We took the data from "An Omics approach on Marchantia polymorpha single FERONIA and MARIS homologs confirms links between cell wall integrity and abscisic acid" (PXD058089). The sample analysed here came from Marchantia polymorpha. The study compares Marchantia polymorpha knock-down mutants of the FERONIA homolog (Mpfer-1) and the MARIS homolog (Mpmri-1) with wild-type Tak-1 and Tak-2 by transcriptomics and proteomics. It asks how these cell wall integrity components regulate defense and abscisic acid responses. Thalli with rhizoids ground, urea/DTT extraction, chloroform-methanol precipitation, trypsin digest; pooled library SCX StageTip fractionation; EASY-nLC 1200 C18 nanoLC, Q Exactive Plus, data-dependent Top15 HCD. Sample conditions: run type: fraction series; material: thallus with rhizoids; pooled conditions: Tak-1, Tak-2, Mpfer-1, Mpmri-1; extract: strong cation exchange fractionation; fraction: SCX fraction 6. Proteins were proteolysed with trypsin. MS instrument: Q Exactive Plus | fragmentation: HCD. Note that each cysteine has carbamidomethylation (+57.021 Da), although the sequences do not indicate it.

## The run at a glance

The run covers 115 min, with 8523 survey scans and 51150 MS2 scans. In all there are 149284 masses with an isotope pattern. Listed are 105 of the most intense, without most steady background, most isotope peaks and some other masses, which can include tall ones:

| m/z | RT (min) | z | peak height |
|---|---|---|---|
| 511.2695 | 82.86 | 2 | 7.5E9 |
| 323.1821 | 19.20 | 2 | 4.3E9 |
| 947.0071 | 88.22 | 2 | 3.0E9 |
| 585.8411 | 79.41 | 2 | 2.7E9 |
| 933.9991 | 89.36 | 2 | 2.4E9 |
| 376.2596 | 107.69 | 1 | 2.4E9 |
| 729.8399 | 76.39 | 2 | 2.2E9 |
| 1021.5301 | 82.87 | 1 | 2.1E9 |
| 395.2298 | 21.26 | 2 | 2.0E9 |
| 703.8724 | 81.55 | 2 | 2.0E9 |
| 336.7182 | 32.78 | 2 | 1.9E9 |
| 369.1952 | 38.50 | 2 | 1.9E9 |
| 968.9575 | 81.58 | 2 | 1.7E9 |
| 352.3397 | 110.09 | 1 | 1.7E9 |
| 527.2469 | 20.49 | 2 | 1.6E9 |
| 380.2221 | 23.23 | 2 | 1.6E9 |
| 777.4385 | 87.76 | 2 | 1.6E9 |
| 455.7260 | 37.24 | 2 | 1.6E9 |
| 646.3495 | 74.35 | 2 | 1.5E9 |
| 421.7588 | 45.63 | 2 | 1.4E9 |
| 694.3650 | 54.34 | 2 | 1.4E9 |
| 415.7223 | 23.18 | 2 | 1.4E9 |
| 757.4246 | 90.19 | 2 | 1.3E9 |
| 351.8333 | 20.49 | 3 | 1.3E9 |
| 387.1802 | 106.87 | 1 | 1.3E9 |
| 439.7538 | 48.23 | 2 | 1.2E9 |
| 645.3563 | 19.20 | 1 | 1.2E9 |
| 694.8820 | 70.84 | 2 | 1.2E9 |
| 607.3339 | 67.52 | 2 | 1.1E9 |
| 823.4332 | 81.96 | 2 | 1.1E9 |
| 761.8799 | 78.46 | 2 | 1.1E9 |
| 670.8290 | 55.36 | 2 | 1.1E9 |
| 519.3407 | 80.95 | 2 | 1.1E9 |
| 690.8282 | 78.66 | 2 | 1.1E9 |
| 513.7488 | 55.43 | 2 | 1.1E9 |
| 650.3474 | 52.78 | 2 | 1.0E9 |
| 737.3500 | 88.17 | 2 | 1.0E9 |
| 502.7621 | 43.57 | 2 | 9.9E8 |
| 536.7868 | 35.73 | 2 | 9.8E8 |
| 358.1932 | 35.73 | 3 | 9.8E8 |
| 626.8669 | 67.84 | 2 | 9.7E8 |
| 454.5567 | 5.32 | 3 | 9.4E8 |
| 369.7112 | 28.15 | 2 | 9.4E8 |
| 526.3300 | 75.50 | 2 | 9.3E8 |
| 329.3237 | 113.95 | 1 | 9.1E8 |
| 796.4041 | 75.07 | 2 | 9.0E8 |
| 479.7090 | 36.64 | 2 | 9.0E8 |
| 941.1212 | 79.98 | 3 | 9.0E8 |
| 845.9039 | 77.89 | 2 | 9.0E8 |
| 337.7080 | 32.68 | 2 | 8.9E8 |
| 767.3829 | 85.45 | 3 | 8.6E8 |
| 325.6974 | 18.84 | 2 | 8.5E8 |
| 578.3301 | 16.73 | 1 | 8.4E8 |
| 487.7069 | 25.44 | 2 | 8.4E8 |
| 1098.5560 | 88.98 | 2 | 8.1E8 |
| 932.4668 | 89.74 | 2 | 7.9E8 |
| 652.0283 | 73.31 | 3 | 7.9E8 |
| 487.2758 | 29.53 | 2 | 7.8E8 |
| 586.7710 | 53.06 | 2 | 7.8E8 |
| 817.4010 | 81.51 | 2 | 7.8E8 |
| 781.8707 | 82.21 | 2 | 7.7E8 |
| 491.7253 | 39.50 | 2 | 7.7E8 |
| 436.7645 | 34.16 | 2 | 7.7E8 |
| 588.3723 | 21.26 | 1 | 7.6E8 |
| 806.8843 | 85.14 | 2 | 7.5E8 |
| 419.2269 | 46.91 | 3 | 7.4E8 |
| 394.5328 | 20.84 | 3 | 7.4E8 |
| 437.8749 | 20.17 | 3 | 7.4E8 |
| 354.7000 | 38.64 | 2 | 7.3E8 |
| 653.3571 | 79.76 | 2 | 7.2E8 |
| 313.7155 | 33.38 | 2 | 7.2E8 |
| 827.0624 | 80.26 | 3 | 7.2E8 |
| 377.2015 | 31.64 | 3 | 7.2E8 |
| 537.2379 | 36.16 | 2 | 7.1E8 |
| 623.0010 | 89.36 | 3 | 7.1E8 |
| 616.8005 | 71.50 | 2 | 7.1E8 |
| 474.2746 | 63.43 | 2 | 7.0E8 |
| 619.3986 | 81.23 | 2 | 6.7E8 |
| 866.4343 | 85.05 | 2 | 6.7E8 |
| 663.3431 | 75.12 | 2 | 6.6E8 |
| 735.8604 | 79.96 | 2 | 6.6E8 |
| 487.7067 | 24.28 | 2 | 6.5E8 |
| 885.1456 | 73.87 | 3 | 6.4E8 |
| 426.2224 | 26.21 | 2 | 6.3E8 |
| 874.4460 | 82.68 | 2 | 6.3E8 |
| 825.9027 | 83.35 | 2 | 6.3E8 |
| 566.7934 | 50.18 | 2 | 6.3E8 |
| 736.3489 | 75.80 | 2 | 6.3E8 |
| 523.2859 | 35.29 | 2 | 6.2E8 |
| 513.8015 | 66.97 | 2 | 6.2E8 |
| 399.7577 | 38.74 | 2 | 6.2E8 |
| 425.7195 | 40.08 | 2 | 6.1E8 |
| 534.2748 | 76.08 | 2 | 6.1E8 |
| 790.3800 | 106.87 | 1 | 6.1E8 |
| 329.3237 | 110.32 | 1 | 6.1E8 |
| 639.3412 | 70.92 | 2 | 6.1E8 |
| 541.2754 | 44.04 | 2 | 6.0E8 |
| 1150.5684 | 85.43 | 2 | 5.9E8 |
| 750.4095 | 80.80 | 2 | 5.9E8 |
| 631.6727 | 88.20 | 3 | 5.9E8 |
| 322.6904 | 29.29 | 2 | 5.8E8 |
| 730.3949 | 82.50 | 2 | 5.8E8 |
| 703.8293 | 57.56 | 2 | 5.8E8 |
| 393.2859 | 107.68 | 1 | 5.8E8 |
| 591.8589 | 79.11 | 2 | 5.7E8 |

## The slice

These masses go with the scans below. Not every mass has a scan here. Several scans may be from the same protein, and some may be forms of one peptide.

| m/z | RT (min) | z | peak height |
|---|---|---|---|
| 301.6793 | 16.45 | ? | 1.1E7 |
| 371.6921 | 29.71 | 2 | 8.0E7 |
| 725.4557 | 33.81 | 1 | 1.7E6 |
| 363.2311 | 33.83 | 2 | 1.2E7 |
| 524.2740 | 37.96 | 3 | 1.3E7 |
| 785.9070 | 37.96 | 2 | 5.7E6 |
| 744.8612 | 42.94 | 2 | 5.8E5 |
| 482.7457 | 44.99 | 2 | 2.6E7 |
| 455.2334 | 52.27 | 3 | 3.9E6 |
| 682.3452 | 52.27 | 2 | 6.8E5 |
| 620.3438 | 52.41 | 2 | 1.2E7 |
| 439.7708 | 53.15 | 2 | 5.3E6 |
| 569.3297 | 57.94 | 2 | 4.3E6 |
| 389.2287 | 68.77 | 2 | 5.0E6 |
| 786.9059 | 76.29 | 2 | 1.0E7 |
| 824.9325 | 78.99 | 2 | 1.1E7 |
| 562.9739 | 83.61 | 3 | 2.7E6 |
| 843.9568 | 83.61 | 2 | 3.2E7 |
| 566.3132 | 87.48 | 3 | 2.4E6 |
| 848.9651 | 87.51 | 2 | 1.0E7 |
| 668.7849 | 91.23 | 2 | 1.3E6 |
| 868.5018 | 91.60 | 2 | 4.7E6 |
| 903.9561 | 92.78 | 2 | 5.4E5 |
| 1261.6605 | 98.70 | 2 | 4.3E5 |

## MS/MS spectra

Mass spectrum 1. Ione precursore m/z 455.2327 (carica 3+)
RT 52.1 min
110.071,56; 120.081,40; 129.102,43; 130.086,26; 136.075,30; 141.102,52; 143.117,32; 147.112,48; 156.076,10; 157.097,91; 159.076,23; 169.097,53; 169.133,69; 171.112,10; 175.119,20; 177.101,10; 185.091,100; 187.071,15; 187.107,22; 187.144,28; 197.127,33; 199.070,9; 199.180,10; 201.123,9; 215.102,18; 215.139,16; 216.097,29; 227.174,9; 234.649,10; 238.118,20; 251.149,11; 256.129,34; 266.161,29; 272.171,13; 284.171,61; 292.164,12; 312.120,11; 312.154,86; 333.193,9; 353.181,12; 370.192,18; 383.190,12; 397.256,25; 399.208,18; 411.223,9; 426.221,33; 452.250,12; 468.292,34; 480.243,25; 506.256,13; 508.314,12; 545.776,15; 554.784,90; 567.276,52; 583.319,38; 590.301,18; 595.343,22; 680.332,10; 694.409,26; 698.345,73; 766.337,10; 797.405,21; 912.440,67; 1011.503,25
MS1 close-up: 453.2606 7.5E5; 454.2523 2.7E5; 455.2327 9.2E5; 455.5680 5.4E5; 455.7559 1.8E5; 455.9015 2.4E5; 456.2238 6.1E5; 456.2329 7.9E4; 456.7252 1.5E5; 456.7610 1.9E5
Leading candidate: SPAPVDVDDALHK
Confidence: 98%
Fragment ions: imm. H at 110.071; y1-H2O at 129.102; y1-NH3 at 130.086; internal PA-CO at 141.102; y1 at 147.112; a2 at 157.097; internal DA-CO at 159.076; internal PA at 169.097; internal PV-CO at 169.133; b2 at 185.091; internal DA at 187.071; internal VD-CO at 187.107; internal PV at 197.127; internal VD at 215.102; y4^2+ at 234.649; b3-H2O at 238.118; internal LH at 251.149; b3 at 256.129; y2-H2O at 266.161; y2 at 284.171; y5^2+ at 292.164; internal PVD at 312.154; b4 at 353.181; y10^3+ at 370.192; internal APVD at 383.190; y3 at 397.256; y7^2+ at 399.208; internal PVDV at 411.223; y12^3+ at 426.221; b5 at 452.250; y4 at 468.292; internal PAPVD at 480.243; y9^2+ at 506.256; y10-H2O^2+ at 545.776; y10^2+ at 554.784; b6 at 567.276; y5 at 583.319; y11^2+ at 590.301; y6-H2O at 680.332; y6 at 698.345; y7 at 797.405; y8 at 912.440; y9 at 1011.503

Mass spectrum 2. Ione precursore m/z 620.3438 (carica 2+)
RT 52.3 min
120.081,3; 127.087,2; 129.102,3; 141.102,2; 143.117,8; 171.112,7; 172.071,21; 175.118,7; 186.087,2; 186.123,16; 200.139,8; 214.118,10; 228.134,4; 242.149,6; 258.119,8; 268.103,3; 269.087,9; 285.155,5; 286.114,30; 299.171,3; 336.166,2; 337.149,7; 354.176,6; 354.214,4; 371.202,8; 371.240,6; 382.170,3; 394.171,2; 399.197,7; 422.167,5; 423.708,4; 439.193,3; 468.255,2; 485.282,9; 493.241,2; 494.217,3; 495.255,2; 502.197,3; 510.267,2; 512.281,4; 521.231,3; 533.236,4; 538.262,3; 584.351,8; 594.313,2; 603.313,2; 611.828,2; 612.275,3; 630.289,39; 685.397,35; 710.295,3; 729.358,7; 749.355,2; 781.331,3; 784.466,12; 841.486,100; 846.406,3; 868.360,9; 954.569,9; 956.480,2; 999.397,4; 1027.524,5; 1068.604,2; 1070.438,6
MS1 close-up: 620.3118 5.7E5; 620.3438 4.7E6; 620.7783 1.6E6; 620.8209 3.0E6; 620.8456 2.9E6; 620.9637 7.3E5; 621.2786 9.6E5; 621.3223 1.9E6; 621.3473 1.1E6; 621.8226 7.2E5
Leading candidate: GNNIGVTVNPVR
Confidence: 99%
Fragment ions: b2 at 172.071; y1 at 175.118; internal VN-CO at 186.123; internal NI-CO at 200.139; internal VN at 214.118; internal NI at 228.134; a3 at 258.119; b3-H2O at 268.103; b3-NH3 at 269.087; internal NIG at 285.155; b3 at 286.114; y3-NH3 at 354.214; a4 at 371.202; y3 at 371.240; b4-NH3 at 382.170; b4 at 399.197; b5-NH3 at 439.193; y4-NH3 at 468.255; y4 at 485.282; b6-NH3 at 538.262; y5 at 584.351; prec-NH3^2+ at 611.828; y6 at 685.397; y7 at 784.466; y8 at 841.486; y9 at 954.569; y10 at 1068.604
Apparently also in the isolation window: AVAMSATDGMMR (2+, m/z 620.77): b2 at 171.112; b3 at 242.149; y4 at 494.217; y6 at 710.295; y7 at 781.331; y8 at 868.360; y9 at 999.397; y10 at 1070.438

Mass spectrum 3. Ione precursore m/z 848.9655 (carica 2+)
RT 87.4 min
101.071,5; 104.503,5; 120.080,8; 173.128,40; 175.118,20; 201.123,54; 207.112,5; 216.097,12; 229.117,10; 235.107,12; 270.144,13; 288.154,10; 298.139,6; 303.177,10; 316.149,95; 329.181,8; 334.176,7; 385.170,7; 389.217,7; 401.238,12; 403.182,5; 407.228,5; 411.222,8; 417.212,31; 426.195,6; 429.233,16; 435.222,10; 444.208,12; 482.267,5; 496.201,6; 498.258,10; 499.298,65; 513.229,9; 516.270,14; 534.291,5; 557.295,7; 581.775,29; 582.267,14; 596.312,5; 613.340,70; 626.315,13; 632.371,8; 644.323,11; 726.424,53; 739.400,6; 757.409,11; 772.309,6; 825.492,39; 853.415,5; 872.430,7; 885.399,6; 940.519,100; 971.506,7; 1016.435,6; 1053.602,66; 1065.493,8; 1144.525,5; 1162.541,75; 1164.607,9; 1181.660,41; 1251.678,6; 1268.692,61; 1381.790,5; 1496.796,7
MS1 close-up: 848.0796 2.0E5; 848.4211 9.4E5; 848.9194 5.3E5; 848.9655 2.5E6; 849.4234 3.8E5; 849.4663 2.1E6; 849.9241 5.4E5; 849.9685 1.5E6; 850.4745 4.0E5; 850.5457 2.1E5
Leading candidate: SLDLSQLDVINPVQR
Confidence: 99%
Fragment ions: imm. Q at 101.071; a2 at 173.128; y1 at 175.118; b2 at 201.123; internal SQ at 216.097; internal LD at 229.117; a3 at 288.154; b3-H2O at 298.139; y2 at 303.177; b3 at 316.149; internal LSQ at 329.181; a4 at 401.238; b4-H2O at 411.222; b4 at 429.233; internal DLSQ at 444.208; y4-NH3 at 482.267; b5-H2O at 498.258; y4 at 499.298; b5 at 516.270; y5-NH3 at 596.312; y5 at 613.340; b6-H2O at 626.315; b6 at 644.323; y6 at 726.424; b7-H2O at 739.400; b7 at 757.409; y7 at 825.492; b8 at 872.430; y8 at 940.519; b9 at 971.506; y9 at 1053.602; y10 at 1181.660; y11 at 1268.692; y13 at 1496.796

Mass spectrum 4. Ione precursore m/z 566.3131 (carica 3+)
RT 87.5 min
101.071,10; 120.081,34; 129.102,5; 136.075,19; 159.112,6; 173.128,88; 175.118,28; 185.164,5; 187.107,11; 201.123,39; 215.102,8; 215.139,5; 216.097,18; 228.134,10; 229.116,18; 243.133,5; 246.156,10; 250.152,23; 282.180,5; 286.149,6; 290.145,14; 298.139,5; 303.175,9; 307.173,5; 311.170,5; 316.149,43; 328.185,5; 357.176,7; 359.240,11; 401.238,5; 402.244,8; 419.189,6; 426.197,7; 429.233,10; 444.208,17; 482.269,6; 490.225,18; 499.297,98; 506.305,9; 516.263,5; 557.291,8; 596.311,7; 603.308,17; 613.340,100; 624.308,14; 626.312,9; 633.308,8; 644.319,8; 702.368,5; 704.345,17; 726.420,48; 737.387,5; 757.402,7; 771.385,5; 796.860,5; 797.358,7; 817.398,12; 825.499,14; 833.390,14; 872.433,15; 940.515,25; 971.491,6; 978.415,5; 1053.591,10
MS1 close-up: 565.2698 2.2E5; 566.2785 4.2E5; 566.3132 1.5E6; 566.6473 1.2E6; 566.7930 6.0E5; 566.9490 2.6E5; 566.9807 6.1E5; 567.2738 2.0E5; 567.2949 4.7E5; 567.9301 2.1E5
The same neutral mass as scan 3, in a different charge state and at about the same time. Recurring here: that scan's y1, y2, y4, y5, y6, y7, y8 and y9.
Leading candidate: SLDLSQLDVINPVQR
Confidence: 99%
Fragment ions: imm. Q at 101.071; a2 at 173.128; y1 at 175.118; internal DV-CO at 187.107; b2 at 201.123; internal DV at 215.102; internal SQ at 216.097; internal IN at 228.134; internal LD at 229.116; y4^2+ at 250.152; y2-NH3 at 286.149; b3-H2O at 298.139; y2 at 303.175; y5^2+ at 307.173; internal NPV at 311.170; b3 at 316.149; internal LDV at 328.185; internal QLD at 357.176; a4 at 401.238; y3 at 402.244; b4 at 429.233; internal DLSQ at 444.208; y4-NH3 at 482.269; y4 at 499.297; b5 at 516.263; y5-NH3 at 596.311; y5 at 613.340; b6-H2O at 626.312; b6 at 644.319; y6 at 726.420; b7 at 757.402; y7 at 825.499; b8 at 872.433; y8 at 940.515; b9 at 971.491; y9 at 1053.591

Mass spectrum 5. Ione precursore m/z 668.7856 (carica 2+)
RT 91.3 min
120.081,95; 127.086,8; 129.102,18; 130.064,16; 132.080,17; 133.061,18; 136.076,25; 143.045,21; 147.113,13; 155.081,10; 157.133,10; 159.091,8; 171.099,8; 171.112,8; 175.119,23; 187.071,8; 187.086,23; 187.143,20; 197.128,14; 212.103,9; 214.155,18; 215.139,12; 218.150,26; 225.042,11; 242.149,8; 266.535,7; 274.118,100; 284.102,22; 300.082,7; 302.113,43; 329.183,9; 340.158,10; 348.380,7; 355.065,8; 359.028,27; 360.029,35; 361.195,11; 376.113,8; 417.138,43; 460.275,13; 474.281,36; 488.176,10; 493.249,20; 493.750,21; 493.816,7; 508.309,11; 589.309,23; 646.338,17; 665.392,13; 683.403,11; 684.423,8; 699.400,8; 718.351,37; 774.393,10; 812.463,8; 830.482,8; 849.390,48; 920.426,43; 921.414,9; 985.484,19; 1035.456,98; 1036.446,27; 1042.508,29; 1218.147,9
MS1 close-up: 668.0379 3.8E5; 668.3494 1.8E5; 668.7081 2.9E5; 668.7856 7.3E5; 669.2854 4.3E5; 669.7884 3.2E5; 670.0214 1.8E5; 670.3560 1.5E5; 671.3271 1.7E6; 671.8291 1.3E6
Leading candidate: DWDAMEDLWR
Confidence: 99%
Fragment ions: imm. W at 159.091; y1 at 175.119; internal DA at 187.071; a2 at 274.118; b2-H2O at 284.102; b2 at 302.113; y2 at 361.195; b3 at 417.138; y3 at 474.281; b4 at 488.176; y4 at 589.309; y5 at 718.351; y6 at 849.390; y7 at 920.426; y8 at 1035.456

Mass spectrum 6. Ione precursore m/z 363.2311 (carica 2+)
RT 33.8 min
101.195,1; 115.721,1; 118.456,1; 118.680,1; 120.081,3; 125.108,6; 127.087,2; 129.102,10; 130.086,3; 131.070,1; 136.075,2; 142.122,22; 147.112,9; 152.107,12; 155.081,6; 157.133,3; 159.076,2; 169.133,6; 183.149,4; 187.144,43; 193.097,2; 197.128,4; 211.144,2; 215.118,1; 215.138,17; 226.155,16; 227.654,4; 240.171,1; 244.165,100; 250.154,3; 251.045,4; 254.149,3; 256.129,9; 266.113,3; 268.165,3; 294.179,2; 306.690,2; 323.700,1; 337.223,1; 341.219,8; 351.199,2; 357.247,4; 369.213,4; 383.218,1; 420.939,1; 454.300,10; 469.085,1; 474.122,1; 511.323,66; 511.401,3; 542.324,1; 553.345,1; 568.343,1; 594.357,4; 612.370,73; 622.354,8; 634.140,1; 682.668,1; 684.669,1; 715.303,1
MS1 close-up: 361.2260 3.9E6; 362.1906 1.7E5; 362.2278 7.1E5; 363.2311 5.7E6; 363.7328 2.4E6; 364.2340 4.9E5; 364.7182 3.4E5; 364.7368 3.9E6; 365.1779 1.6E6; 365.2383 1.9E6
Leading candidate: LTGPLPK
Confidence: 85%
Next best: LTGPIPK, 10%
These differ only by I and L, which have the same mass.
Fragment ions (best match): internal GP-CO at 127.087; y1-H2O at 129.102; y1-NH3 at 130.086; y1 at 147.112; internal GP at 155.081; internal TG at 159.076; internal PL-CO at 183.149; a2 at 187.144; b2-H2O at 197.128; internal PL at 211.144; b2 at 215.138; y2-H2O at 226.155; y4^2+ at 227.654; y2 at 244.165; b3-H2O at 254.149; internal TGP at 256.129; internal GPL at 268.165; y6^2+ at 306.690; a4 at 341.219; b4-H2O at 351.199; y3 at 357.247; b4 at 369.213; y4 at 454.300; y5 at 511.323; y6-H2O at 594.357; y6 at 612.370

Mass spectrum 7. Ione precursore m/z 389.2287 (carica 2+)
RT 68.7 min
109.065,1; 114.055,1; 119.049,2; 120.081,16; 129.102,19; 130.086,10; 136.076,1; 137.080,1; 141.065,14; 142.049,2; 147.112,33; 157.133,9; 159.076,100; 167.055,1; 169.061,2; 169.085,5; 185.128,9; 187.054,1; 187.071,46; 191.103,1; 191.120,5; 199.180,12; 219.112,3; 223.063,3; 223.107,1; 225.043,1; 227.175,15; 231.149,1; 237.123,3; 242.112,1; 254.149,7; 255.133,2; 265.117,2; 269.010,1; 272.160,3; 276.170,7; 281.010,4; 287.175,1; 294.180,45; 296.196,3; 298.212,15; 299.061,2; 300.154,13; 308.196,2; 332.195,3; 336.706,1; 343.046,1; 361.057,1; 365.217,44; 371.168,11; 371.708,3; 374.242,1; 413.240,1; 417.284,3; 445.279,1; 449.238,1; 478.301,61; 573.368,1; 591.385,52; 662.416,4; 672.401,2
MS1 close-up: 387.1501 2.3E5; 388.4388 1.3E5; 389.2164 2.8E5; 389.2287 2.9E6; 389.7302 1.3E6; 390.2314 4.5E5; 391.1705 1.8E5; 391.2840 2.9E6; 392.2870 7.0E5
Leading candidate: DALLAFK
Confidence: 99%
Fragment ions: imm. F at 120.081; y1-H2O at 129.102; y1-NH3 at 130.086; y1 at 147.112; internal AL-CO at 157.133; a2 at 159.076; b2-H2O at 169.061; internal AL at 185.128; b2 at 187.071; internal LL-CO at 199.180; internal AF at 219.112; internal LL at 227.175; a3 at 272.160; y2-H2O at 276.170; y2 at 294.180; y5^2+ at 296.196; internal ALL at 298.212; b3 at 300.154; internal LAF at 332.195; y3 at 365.217; b4 at 413.240; internal LLAF at 445.279; y4 at 478.301; y5 at 591.385; y6 at 662.416

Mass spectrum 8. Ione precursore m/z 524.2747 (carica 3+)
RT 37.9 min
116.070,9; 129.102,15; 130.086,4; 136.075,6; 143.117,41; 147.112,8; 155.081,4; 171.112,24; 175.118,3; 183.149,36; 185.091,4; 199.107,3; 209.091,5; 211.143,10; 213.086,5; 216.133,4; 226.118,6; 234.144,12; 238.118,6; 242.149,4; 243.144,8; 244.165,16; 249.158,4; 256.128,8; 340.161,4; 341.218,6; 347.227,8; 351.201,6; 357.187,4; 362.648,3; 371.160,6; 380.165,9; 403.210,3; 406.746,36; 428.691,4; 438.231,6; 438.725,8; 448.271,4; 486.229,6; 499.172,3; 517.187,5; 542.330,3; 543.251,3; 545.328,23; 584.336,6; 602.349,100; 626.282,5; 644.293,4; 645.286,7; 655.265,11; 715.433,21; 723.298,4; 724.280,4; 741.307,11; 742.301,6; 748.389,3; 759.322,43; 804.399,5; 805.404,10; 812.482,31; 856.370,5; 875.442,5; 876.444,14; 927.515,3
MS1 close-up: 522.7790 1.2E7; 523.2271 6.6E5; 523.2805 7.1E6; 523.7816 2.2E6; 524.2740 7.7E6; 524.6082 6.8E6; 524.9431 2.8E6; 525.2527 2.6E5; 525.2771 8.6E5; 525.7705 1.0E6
Leading candidate: NKNEGTDPIGPTLSK
Confidence: 99%
Fragment ions: y1-H2O at 129.102; y1-NH3 at 130.086; internal IG-CO at 143.117; y1 at 147.112; internal GP at 155.081; internal IG at 171.112; internal PI-CO at 183.149; internal DP-CO at 185.091; internal PT at 199.107; internal PI at 211.143; internal DP at 213.086; y2-H2O at 216.133; b2-NH3 at 226.118; y2 at 234.144; internal GPT-H2O at 238.118; b2 at 243.144; internal GPT at 256.128; b3-NH3 at 340.161; y3 at 347.227; b3 at 357.187; b7-H2O^2+ at 371.160; b7^2+ at 380.165; y8^2+ at 406.746; b8^2+ at 428.691; y4 at 448.271; b4 at 486.229; b5 at 543.251; y5 at 545.328; y6-H2O at 584.336; y6 at 602.349; b6-H2O at 626.282; b6 at 644.293; y7 at 715.433; b7-H2O at 741.307; b7-NH3 at 742.301; b7 at 759.322; y8 at 812.482; b8 at 856.370; y9 at 927.515

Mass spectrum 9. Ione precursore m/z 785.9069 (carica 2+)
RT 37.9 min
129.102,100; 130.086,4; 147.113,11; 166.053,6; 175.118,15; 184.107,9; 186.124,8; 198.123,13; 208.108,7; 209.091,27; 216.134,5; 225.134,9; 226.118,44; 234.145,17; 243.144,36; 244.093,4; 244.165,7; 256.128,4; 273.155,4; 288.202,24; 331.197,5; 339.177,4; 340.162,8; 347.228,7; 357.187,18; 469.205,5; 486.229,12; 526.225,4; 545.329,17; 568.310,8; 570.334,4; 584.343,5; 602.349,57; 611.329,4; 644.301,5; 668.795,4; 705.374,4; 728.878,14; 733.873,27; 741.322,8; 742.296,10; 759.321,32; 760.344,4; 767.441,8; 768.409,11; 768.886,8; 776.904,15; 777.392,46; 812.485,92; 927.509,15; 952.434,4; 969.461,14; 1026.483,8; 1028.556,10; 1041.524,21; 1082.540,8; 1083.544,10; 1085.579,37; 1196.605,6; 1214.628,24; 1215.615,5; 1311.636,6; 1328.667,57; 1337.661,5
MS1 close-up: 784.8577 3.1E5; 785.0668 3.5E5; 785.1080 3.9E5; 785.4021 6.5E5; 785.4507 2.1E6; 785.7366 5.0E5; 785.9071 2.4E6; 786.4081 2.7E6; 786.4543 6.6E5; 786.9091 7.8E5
Same neutral mass as scan 8, in a different charge state and at about the same time. The peaks in common include scan 8's b7, y1, y2, y3, y5, y6, y8 and y9.
Leading candidate: NKNEGTDPIGPTLSK
Confidence: 99%
Fragment ions: y1-H2O at 129.102; y1-NH3 at 130.086; y1 at 147.113; y2-H2O at 216.134; b2-H2O at 225.134; b2-NH3 at 226.118; y2 at 234.145; b2 at 243.144; internal NE at 244.093; internal GPT at 256.128; b3-H2O at 339.177; b3-NH3 at 340.162; y3 at 347.228; b3 at 357.187; b4-NH3 at 469.205; b4 at 486.229; b5-NH3 at 526.225; y5 at 545.329; y6-H2O at 584.343; y6 at 602.349; b6 at 644.301; y14^2+ at 728.878; b7-NH3 at 742.296; b7 at 759.321; prec-H2O^2+ at 776.904; prec-NH3^2+ at 777.392; y8 at 812.485; y9 at 927.509; b9-NH3 at 952.434; b9 at 969.461; b10 at 1026.483; y10 at 1028.556; y11 at 1085.579; y12-H2O at 1196.605; y12 at 1214.628; y13-NH3 at 1311.636; y13 at 1328.667; b13 at 1337.661

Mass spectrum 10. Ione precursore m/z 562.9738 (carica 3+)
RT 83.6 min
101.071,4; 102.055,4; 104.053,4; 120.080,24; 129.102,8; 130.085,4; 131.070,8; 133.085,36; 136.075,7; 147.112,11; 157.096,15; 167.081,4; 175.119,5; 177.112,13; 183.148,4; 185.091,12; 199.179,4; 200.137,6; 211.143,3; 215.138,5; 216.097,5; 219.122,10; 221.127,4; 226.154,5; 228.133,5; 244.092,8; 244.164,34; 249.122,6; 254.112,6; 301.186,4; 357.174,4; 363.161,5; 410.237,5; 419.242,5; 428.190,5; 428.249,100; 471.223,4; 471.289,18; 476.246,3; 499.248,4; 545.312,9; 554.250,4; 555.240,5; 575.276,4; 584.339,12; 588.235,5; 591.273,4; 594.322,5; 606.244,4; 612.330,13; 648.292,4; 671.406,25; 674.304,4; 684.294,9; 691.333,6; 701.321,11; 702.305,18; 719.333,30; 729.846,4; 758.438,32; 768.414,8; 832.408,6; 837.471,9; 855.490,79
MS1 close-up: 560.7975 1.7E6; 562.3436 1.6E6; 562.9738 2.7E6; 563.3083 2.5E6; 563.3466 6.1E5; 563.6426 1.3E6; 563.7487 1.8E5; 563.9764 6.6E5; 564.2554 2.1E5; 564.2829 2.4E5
Leading candidate: FTNIDGAIPSSLGGLPK
Confidence: 99%
Fragment ions: imm. F at 120.080; y1-H2O at 129.102; y1-NH3 at 130.085; y1 at 147.112; internal PS-CO at 157.096; internal PS-H2O at 167.081; internal IP-CO at 183.148; internal PS at 185.091; internal NI-CO at 200.137; internal IP at 211.143; internal TN at 216.097; a2 at 221.127; y2-H2O at 226.154; internal NI at 228.133; internal DGA at 244.092; y2 at 244.164; b2 at 249.122; internal IDGA at 357.174; b3 at 363.161; y9-H2O^2+ at 419.242; y9^2+ at 428.249; y5 at 471.289; b4 at 476.246; internal PSSLGG at 499.248; b5 at 591.273; b6 at 648.292; y7 at 671.406; a7 at 691.333; b7-H2O at 701.321; b7-NH3 at 702.305; b7 at 719.333; y8 at 758.438; b8 at 832.408; y9-H2O at 837.471; y9 at 855.490

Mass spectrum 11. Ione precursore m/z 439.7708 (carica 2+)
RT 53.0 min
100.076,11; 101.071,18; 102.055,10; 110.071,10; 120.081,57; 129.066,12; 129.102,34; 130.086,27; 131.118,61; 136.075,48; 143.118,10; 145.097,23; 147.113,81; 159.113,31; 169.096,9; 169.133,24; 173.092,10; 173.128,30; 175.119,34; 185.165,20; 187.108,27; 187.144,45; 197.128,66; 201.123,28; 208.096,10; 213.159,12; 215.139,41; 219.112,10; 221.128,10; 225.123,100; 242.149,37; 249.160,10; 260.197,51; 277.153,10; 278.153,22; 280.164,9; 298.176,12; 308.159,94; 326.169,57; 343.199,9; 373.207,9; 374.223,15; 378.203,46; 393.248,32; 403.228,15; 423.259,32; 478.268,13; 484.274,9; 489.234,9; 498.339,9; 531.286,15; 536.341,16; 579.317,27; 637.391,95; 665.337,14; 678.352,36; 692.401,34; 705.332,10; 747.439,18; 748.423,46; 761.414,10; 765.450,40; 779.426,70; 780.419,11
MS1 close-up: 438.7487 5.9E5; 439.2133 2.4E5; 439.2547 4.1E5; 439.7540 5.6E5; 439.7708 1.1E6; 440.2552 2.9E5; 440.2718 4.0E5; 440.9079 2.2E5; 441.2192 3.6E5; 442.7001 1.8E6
Leading candidate: LQTLYIK
Confidence: 99%
Fragment ions: imm. Q at 101.071; y1-H2O at 129.102; y1-NH3 at 130.086; imm. Y at 136.075; y1 at 147.113; b2-NH3 at 225.123; b2 at 242.149; y2 at 260.197; b3-NH3 at 326.169; b3 at 343.199; y6-H2O^2+ at 374.223; internal TLY at 378.203; y3 at 423.259; y4 at 536.341; y5 at 637.391; y6-H2O at 747.439; y6-NH3 at 748.423; y6 at 765.450

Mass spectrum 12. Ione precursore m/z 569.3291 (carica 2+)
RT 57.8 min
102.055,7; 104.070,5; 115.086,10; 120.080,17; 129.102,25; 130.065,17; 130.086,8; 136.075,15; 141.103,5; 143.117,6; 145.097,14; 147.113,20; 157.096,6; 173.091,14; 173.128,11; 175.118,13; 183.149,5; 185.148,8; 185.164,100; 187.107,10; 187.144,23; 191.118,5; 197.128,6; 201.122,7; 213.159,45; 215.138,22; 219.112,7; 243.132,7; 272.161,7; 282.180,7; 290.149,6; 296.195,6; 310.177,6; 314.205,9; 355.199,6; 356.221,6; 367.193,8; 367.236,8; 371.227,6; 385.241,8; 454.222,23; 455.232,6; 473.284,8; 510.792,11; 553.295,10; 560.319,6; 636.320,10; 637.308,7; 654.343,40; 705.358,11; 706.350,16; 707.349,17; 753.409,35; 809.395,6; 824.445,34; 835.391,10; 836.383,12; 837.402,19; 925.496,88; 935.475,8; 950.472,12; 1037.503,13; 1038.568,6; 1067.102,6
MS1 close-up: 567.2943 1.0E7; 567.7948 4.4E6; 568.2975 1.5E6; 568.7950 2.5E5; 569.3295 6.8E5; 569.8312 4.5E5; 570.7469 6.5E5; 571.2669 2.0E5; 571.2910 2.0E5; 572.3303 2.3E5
Leading candidate: VLTAVTVSGYK
Confidence: 99%
Fragment ions: y1-H2O at 129.102; y1-NH3 at 130.086; imm. Y at 136.075; internal TA-CO at 145.097; y1 at 147.113; internal TA at 173.091; internal VT-CO at 173.128; a2 at 185.164; internal VS at 187.107; internal LT-CO at 187.144; internal LT-H2O at 197.128; internal VT at 201.122; b2 at 213.159; internal LT at 215.138; internal TAV at 272.161; b3-H2O at 296.195; y2 at 310.177; b3 at 314.205; y3 at 367.193; b4-H2O at 367.236; internal AVTV at 371.227; b4 at 385.241; y4 at 454.222; y10-H2O^2+ at 510.792; y5 at 553.295; prec-H2O^2+ at 560.319; y6-H2O at 636.320; y6-NH3 at 637.308; y6 at 654.343; y7 at 753.409; y8 at 824.445; y9 at 925.496; y10 at 1038.568

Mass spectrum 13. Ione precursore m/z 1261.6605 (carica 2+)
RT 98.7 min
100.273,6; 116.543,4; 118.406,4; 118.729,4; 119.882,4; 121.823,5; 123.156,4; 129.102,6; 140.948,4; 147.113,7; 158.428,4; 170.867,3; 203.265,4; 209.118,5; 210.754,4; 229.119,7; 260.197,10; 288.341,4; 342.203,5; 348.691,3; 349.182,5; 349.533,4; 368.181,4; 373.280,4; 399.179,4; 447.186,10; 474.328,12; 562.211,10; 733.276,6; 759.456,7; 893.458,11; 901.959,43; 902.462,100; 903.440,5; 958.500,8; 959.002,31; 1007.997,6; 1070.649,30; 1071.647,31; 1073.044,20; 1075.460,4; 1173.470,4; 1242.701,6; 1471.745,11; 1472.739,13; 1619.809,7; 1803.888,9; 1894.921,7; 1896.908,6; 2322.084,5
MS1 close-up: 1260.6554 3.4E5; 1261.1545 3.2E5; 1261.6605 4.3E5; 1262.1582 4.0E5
Leading candidate: no confident match

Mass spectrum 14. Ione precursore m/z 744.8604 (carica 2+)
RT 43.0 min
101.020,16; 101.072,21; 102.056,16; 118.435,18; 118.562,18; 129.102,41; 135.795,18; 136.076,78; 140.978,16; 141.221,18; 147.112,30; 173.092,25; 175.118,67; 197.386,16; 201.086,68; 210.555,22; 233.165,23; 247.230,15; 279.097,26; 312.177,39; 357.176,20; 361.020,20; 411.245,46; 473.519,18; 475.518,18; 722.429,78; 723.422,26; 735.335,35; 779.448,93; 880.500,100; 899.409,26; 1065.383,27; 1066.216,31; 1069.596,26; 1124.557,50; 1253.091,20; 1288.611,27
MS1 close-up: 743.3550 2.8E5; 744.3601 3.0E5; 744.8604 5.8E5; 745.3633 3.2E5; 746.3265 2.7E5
Leading candidate: AEYDETGPTIVHR at M+1
Confidence: 99%
Fragment ions: imm. E at 102.056; imm. Y at 136.076; a2 at 173.092; y1 at 175.118; b2 at 201.086; internal YD at 279.097; y2 at 312.177; internal TGPT at 357.176; y3 at 411.245; y6 at 722.429; y7 at 779.448; y8 at 880.500; y10 at 1124.557

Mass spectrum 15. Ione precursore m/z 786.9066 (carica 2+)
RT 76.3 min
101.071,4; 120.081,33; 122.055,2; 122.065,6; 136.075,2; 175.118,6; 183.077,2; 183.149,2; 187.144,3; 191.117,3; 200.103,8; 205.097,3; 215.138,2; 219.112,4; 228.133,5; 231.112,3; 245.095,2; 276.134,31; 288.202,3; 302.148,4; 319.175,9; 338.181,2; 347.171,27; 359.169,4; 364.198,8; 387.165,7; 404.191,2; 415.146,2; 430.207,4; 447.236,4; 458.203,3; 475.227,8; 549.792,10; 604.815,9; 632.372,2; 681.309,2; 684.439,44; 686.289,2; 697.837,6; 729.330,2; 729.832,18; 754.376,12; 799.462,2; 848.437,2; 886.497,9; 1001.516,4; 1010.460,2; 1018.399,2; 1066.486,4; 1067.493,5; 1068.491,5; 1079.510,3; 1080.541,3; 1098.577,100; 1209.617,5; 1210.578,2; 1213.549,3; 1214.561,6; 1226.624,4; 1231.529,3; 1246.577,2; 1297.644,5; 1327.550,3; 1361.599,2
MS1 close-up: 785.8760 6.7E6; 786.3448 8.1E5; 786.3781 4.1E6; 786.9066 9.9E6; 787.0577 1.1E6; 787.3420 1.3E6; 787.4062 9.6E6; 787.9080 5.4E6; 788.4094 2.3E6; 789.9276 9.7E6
Leading candidate: AGFAQPDSDPSLVLR
Confidence: 99%
Fragment ions: a2 at 101.071; imm. F at 120.081; y1 at 175.118; internal FA-CO at 191.117; internal AQ at 200.103; internal GF at 205.097; internal FA at 219.112; b3 at 276.134; y2 at 288.202; a4 at 319.175; b4 at 347.171; internal GFAQ at 404.191; internal PDSD at 415.146; a5 at 447.236; b5-NH3 at 458.203; b5 at 475.227; y10^2+ at 549.792; y11-H2O^2+ at 604.815; y6 at 684.439; y7 at 799.462; y8 at 886.497; y9 at 1001.516; y10 at 1098.577; y11-NH3 at 1209.617; y11 at 1226.624

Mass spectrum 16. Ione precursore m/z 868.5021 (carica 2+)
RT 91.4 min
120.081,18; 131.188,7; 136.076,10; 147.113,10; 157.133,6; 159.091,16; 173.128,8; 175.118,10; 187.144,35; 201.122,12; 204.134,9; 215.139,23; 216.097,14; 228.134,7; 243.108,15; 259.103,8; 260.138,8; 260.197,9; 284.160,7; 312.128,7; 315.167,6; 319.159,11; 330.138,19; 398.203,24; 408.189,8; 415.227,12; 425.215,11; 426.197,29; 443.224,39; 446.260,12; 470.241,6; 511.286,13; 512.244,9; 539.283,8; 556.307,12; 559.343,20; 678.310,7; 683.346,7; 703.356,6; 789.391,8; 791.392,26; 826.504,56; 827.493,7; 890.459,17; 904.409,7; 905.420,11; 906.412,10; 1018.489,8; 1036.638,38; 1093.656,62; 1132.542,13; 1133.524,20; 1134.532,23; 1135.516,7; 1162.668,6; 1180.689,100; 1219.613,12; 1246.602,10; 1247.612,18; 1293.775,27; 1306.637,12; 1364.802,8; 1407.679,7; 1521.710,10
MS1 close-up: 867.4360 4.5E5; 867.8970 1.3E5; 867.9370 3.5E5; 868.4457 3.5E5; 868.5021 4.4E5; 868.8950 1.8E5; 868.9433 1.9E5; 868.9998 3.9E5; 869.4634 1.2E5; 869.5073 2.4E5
Leading candidate: LSGNALSGPIPAVLGELK
Confidence: 99%
Fragment ions: y1 at 147.113; a2 at 173.128; b2 at 201.122; internal GNA at 243.108; internal SGN at 259.103; y2 at 260.197; internal SGNA at 330.138; a5 at 415.227; b5-H2O at 425.215; b5-NH3 at 426.197; b5 at 443.224; y4 at 446.260; b6-NH3 at 539.283; b6 at 556.307; y5 at 559.343; y8 at 826.504; y10 at 1036.638; y11 at 1093.656; y12 at 1180.689; y13 at 1293.775; y14 at 1364.802

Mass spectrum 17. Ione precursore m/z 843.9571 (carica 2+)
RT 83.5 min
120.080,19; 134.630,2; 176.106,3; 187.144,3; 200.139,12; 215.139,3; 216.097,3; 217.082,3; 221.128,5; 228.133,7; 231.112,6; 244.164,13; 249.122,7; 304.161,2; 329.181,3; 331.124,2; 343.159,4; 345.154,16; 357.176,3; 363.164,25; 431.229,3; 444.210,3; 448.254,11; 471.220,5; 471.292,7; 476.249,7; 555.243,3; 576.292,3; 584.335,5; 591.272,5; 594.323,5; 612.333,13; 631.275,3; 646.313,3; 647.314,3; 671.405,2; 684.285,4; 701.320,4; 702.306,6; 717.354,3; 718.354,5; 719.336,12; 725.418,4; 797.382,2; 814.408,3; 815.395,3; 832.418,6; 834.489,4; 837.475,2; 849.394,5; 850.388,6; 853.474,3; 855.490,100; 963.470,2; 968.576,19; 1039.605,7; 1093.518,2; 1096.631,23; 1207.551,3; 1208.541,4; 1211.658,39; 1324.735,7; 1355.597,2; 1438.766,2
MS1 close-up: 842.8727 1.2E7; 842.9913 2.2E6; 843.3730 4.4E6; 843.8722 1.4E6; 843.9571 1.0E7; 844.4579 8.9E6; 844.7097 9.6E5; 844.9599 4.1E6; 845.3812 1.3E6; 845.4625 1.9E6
The same neutral mass as scan 10, in a different charge state and at about the same time. Shared peaks include that scan's b4, b5, b7, b8, y2, y5, y7 and y9.
Leading candidate: FTNIDGAIPSSLGGLPK
Confidence: 99%
Fragment ions: imm. F at 120.080; internal NI-CO at 200.139; internal TN at 216.097; a2 at 221.128; internal NI at 228.133; b2-H2O at 231.112; y2 at 244.164; b2 at 249.122; internal TNI at 329.181; internal NID at 343.159; b3-H2O at 345.154; internal IDGA at 357.176; b3 at 363.164; internal TNID at 444.210; a4 at 448.254; y5 at 471.292; b4 at 476.249; b5 at 591.272; b6-NH3 at 631.275; y7 at 671.405; b7-H2O at 701.320; b7-NH3 at 702.306; b7 at 719.336; b8-H2O at 814.408; b8-NH3 at 815.395; b8 at 832.418; y9-H2O at 837.475; y9 at 855.490; y10 at 968.576; y11 at 1039.605; y12 at 1096.631; y13 at 1211.658; y14 at 1324.735

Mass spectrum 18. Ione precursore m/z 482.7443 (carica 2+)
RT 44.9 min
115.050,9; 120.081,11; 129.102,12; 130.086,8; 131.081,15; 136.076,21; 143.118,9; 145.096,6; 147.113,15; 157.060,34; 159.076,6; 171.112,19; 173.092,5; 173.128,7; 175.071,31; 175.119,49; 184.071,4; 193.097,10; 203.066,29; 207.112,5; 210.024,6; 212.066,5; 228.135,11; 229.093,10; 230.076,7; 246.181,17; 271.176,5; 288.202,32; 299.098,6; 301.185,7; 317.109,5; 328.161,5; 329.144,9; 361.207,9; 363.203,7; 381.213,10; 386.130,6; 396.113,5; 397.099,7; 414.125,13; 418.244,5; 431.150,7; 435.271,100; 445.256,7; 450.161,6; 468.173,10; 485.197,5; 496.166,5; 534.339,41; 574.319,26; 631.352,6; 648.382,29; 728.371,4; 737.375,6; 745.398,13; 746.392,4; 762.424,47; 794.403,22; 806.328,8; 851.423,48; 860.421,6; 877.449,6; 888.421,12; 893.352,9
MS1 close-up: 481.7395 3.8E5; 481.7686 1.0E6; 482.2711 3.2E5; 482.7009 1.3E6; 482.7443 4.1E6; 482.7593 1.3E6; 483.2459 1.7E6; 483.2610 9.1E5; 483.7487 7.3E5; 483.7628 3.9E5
Leading candidate: SDNNVFLR
Confidence: 99%
Fragment ions: imm. F at 120.081; a2 at 175.071; y1 at 175.119; b2 at 203.066; internal NN at 229.093; internal DN at 230.076; y2-NH3 at 271.176; y2 at 288.202; b3-H2O at 299.098; b3 at 317.109; internal NNV at 328.161; b4-NH3 at 414.125; y3-NH3 at 418.244; b4 at 431.150; y3 at 435.271; y4 at 534.339; y5-NH3 at 631.352; y5 at 648.382; y6-NH3 at 745.398; y6 at 762.424; y7-NH3 at 860.421; y7 at 877.449
Apparently also in the isolation window: LGGYGGVDVK (2+, m/z 482.76): y1 at 147.113; b2 at 171.112; b3 at 228.135; y2 at 246.181; y3 at 361.207; y6 at 574.319; y8 at 794.403; y9 at 851.423

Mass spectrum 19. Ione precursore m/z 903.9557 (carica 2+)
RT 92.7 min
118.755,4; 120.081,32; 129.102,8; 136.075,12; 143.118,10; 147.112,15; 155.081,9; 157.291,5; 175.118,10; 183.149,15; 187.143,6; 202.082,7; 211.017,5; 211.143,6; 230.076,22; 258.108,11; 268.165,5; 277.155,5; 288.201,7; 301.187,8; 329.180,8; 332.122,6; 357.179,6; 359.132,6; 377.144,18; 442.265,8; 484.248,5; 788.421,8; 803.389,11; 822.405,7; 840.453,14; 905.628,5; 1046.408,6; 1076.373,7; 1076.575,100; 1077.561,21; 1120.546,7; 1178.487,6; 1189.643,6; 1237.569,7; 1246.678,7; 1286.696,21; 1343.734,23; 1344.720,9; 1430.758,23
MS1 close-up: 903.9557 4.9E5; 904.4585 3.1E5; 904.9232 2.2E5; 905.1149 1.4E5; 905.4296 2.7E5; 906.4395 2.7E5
Leading candidate: NDFSGPIPDTLFQSLR
Confidence: 99%
Fragment ions: imm. F at 120.081; internal GP at 155.081; y1 at 175.118; internal PI-CO at 183.149; a2 at 202.082; internal PI at 211.143; b2 at 230.076; internal GPI at 268.165; y2 at 288.201; internal QSL at 329.180; b3-H2O at 359.132; b3 at 377.144; y9 at 1076.575; y10 at 1189.643; y11 at 1286.696; y12 at 1343.734; y13 at 1430.758

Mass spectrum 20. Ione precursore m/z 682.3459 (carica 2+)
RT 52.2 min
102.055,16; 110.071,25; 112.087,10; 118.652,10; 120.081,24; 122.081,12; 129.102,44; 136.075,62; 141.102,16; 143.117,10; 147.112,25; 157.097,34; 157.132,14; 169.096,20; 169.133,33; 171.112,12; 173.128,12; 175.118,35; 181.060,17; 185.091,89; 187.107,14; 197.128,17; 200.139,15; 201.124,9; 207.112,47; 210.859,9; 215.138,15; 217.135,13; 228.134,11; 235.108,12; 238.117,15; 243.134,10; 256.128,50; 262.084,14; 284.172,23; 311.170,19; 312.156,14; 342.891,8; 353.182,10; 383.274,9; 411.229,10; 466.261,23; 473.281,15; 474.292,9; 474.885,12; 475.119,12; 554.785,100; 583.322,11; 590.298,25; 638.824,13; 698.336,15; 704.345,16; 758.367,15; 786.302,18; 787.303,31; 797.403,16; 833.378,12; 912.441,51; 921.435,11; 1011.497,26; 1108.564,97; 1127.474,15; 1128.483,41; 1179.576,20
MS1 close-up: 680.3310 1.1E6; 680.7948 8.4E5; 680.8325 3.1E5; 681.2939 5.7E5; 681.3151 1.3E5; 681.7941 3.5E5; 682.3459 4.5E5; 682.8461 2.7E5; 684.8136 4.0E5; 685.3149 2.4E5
Same neutral mass as scan 1, at another charge and at about the same time. The peaks in common include that scan's y2, y5, y6, y7, y8, y9, y10^2+ and y11^2+.
Leading candidate: SPAPVDVDDALHK
Confidence: 99%
Fragment ions: imm. H at 110.071; y1-H2O at 129.102; internal PA-CO at 141.102; y1 at 147.112; a2 at 157.097; internal PA at 169.096; internal PV-CO at 169.133; b2 at 185.091; internal PV at 197.128; a3 at 228.134; b3-H2O at 238.117; b3 at 256.128; y2 at 284.172; internal PVD at 312.156; b4 at 353.182; y10^2+ at 554.785; y5 at 583.322; y11^2+ at 590.298; y12^2+ at 638.824; y6 at 698.336; y7 at 797.403; y8 at 912.441; y9 at 1011.497; y10 at 1108.564

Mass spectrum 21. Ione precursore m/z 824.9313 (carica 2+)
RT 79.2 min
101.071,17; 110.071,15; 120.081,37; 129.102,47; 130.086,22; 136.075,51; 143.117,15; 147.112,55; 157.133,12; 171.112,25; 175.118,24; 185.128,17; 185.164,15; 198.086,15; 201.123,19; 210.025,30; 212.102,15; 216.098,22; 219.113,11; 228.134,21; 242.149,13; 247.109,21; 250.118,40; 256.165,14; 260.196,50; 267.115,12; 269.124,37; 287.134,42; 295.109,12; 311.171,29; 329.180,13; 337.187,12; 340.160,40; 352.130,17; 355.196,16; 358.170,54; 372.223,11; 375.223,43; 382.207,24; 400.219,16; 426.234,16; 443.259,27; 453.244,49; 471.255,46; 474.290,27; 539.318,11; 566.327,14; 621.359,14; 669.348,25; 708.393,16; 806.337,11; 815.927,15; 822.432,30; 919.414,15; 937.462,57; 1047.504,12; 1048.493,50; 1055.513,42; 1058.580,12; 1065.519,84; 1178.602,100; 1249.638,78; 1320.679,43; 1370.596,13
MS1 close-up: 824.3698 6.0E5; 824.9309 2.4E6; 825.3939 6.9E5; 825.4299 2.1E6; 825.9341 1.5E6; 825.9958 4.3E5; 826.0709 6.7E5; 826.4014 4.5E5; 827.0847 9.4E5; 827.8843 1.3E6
Leading candidate: IGGTAALQDNSFVDLK
Confidence: 99%
Fragment ions: imm. Q at 101.071; imm. F at 120.081; y1-H2O at 129.102; y1-NH3 at 130.086; a2 at 143.117; y1 at 147.112; internal AL-CO at 157.133; b2 at 171.112; internal AL at 185.128; internal GGT-H2O at 198.086; internal GGT at 216.098; b3 at 228.134; internal LQ at 242.149; internal AAL at 256.165; y2 at 260.196; internal GGTA at 287.134; b4-H2O at 311.171; b4 at 329.180; a5 at 372.223; y3 at 375.223; b5-H2O at 382.207; b5 at 400.219; a6 at 443.259; b6-H2O at 453.244; b6 at 471.255; y4 at 474.290; b7-H2O at 566.327; y5 at 621.359; y6 at 708.393; prec-H2O^2+ at 815.927; y7 at 822.432; y8 at 937.462; y9-H2O at 1047.504; y9-NH3 at 1048.493; y9 at 1065.519; y10 at 1178.602; y11 at 1249.638; y12 at 1320.679

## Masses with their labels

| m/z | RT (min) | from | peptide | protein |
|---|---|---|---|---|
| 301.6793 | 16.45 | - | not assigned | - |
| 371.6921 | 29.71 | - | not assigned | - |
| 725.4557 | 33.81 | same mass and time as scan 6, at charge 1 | LTGPLPK | Leucine-rich repeat-containing N-terminal plant-type domain-containing protein (A0A176WNX8) |
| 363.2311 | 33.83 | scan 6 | LTGPLPK | Leucine-rich repeat-containing N-terminal plant-type domain-containing protein (A0A176WNX8) |
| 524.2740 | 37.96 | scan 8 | NKNEGTDPIGPTLSK | Leucine-rich repeat-containing N-terminal plant-type domain-containing protein (A0A176WNX8) |
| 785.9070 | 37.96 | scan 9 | NKNEGTDPIGPTLSK | Leucine-rich repeat-containing N-terminal plant-type domain-containing protein (A0A176WNX8) |
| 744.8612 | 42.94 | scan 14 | AEYDETGPTIVHR at M+1 | Actin-related protein 7 (A0AAF6BKI7) |
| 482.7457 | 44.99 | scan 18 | SDNNVFLR | Leucine-rich repeat-containing N-terminal plant-type domain-containing protein (A0A176WNX8) |
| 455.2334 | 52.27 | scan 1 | SPAPVDVDDALHK | PsbP C-terminal domain-containing protein (A0AAF6BHS1) |
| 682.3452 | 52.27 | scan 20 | SPAPVDVDDALHK | PsbP C-terminal domain-containing protein (A0AAF6BHS1) |
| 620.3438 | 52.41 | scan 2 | GNNIGVTVNPVR | PsbP C-terminal domain-containing protein (A0AAF6BHS1) |
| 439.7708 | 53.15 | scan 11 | LQTLYIK | Leucine-rich repeat-containing N-terminal plant-type domain-containing protein (A0A176WNX8) |
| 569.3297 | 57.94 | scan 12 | VLTAVTVSGYK | PsbP C-terminal domain-containing protein (A0AAF6BHS1) |
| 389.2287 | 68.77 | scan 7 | DALLAFK | Leucine-rich repeat-containing N-terminal plant-type domain-containing protein (A0A176WNX8) |
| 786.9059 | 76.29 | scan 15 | AGFAQPDSDPSLVLR | Actin-related protein 7 (A0AAF6BKI7) |
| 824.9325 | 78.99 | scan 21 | IGGTAALQDNSFVDLK | Leucine-rich repeat-containing N-terminal plant-type domain-containing protein (A0A176WNX8) |
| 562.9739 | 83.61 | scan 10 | FTNIDGAIPSSLGGLPK | Leucine-rich repeat-containing N-terminal plant-type domain-containing protein (A0A176WNX8) |
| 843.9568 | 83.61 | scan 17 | FTNIDGAIPSSLGGLPK | Leucine-rich repeat-containing N-terminal plant-type domain-containing protein (A0A176WNX8) |
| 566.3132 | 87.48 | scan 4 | SLDLSQLDVINPVQR | Actin-related protein 7 (A0AAF6BKI7) |
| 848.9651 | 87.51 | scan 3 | SLDLSQLDVINPVQR | Actin-related protein 7 (A0AAF6BKI7) |
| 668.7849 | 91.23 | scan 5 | DWDAMEDLWR | Actin-related protein 7 (A0AAF6BKI7) |
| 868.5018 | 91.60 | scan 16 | LSGNALSGPIPAVLGELK | Leucine-rich repeat-containing N-terminal plant-type domain-containing protein (A0A176WNX8) |
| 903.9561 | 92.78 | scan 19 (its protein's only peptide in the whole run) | NDFSGPIPDTLFQSLR | Protein kinase domain-containing protein (A0A176WTZ5) (rests on one peptide) |
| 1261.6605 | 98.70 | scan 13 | not assigned | - |

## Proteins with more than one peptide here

- Scans 1, 2, 12 and 20: 3 peptides of PsbP C-terminal domain-containing protein (Mp_5g12900, A0AAF6BHS1). These scans cover residues 162-173, 235-245 and 259-271 of its 280 residues.
- Scans 3, 4, 5, 14 and 15: 4 peptides of Actin-related protein 7 (Mp_5g20820, A0AAF6BKI7). These scans cover residues 15-29, 45-59, 64-73 and 350-362 of its 365 residues.
- Scans 6, 7, 8, 9, 10, 11, 16, 17, 18 and 21: 8 peptides of Leucine-rich repeat-containing N-terminal plant-type domain-containing protein (AXG93_3235s1060, A0A176WNX8). These scans cover residues 35-41, 97-111, 247-264, 295-334, 409-415 and 632-639 of its 919 residues.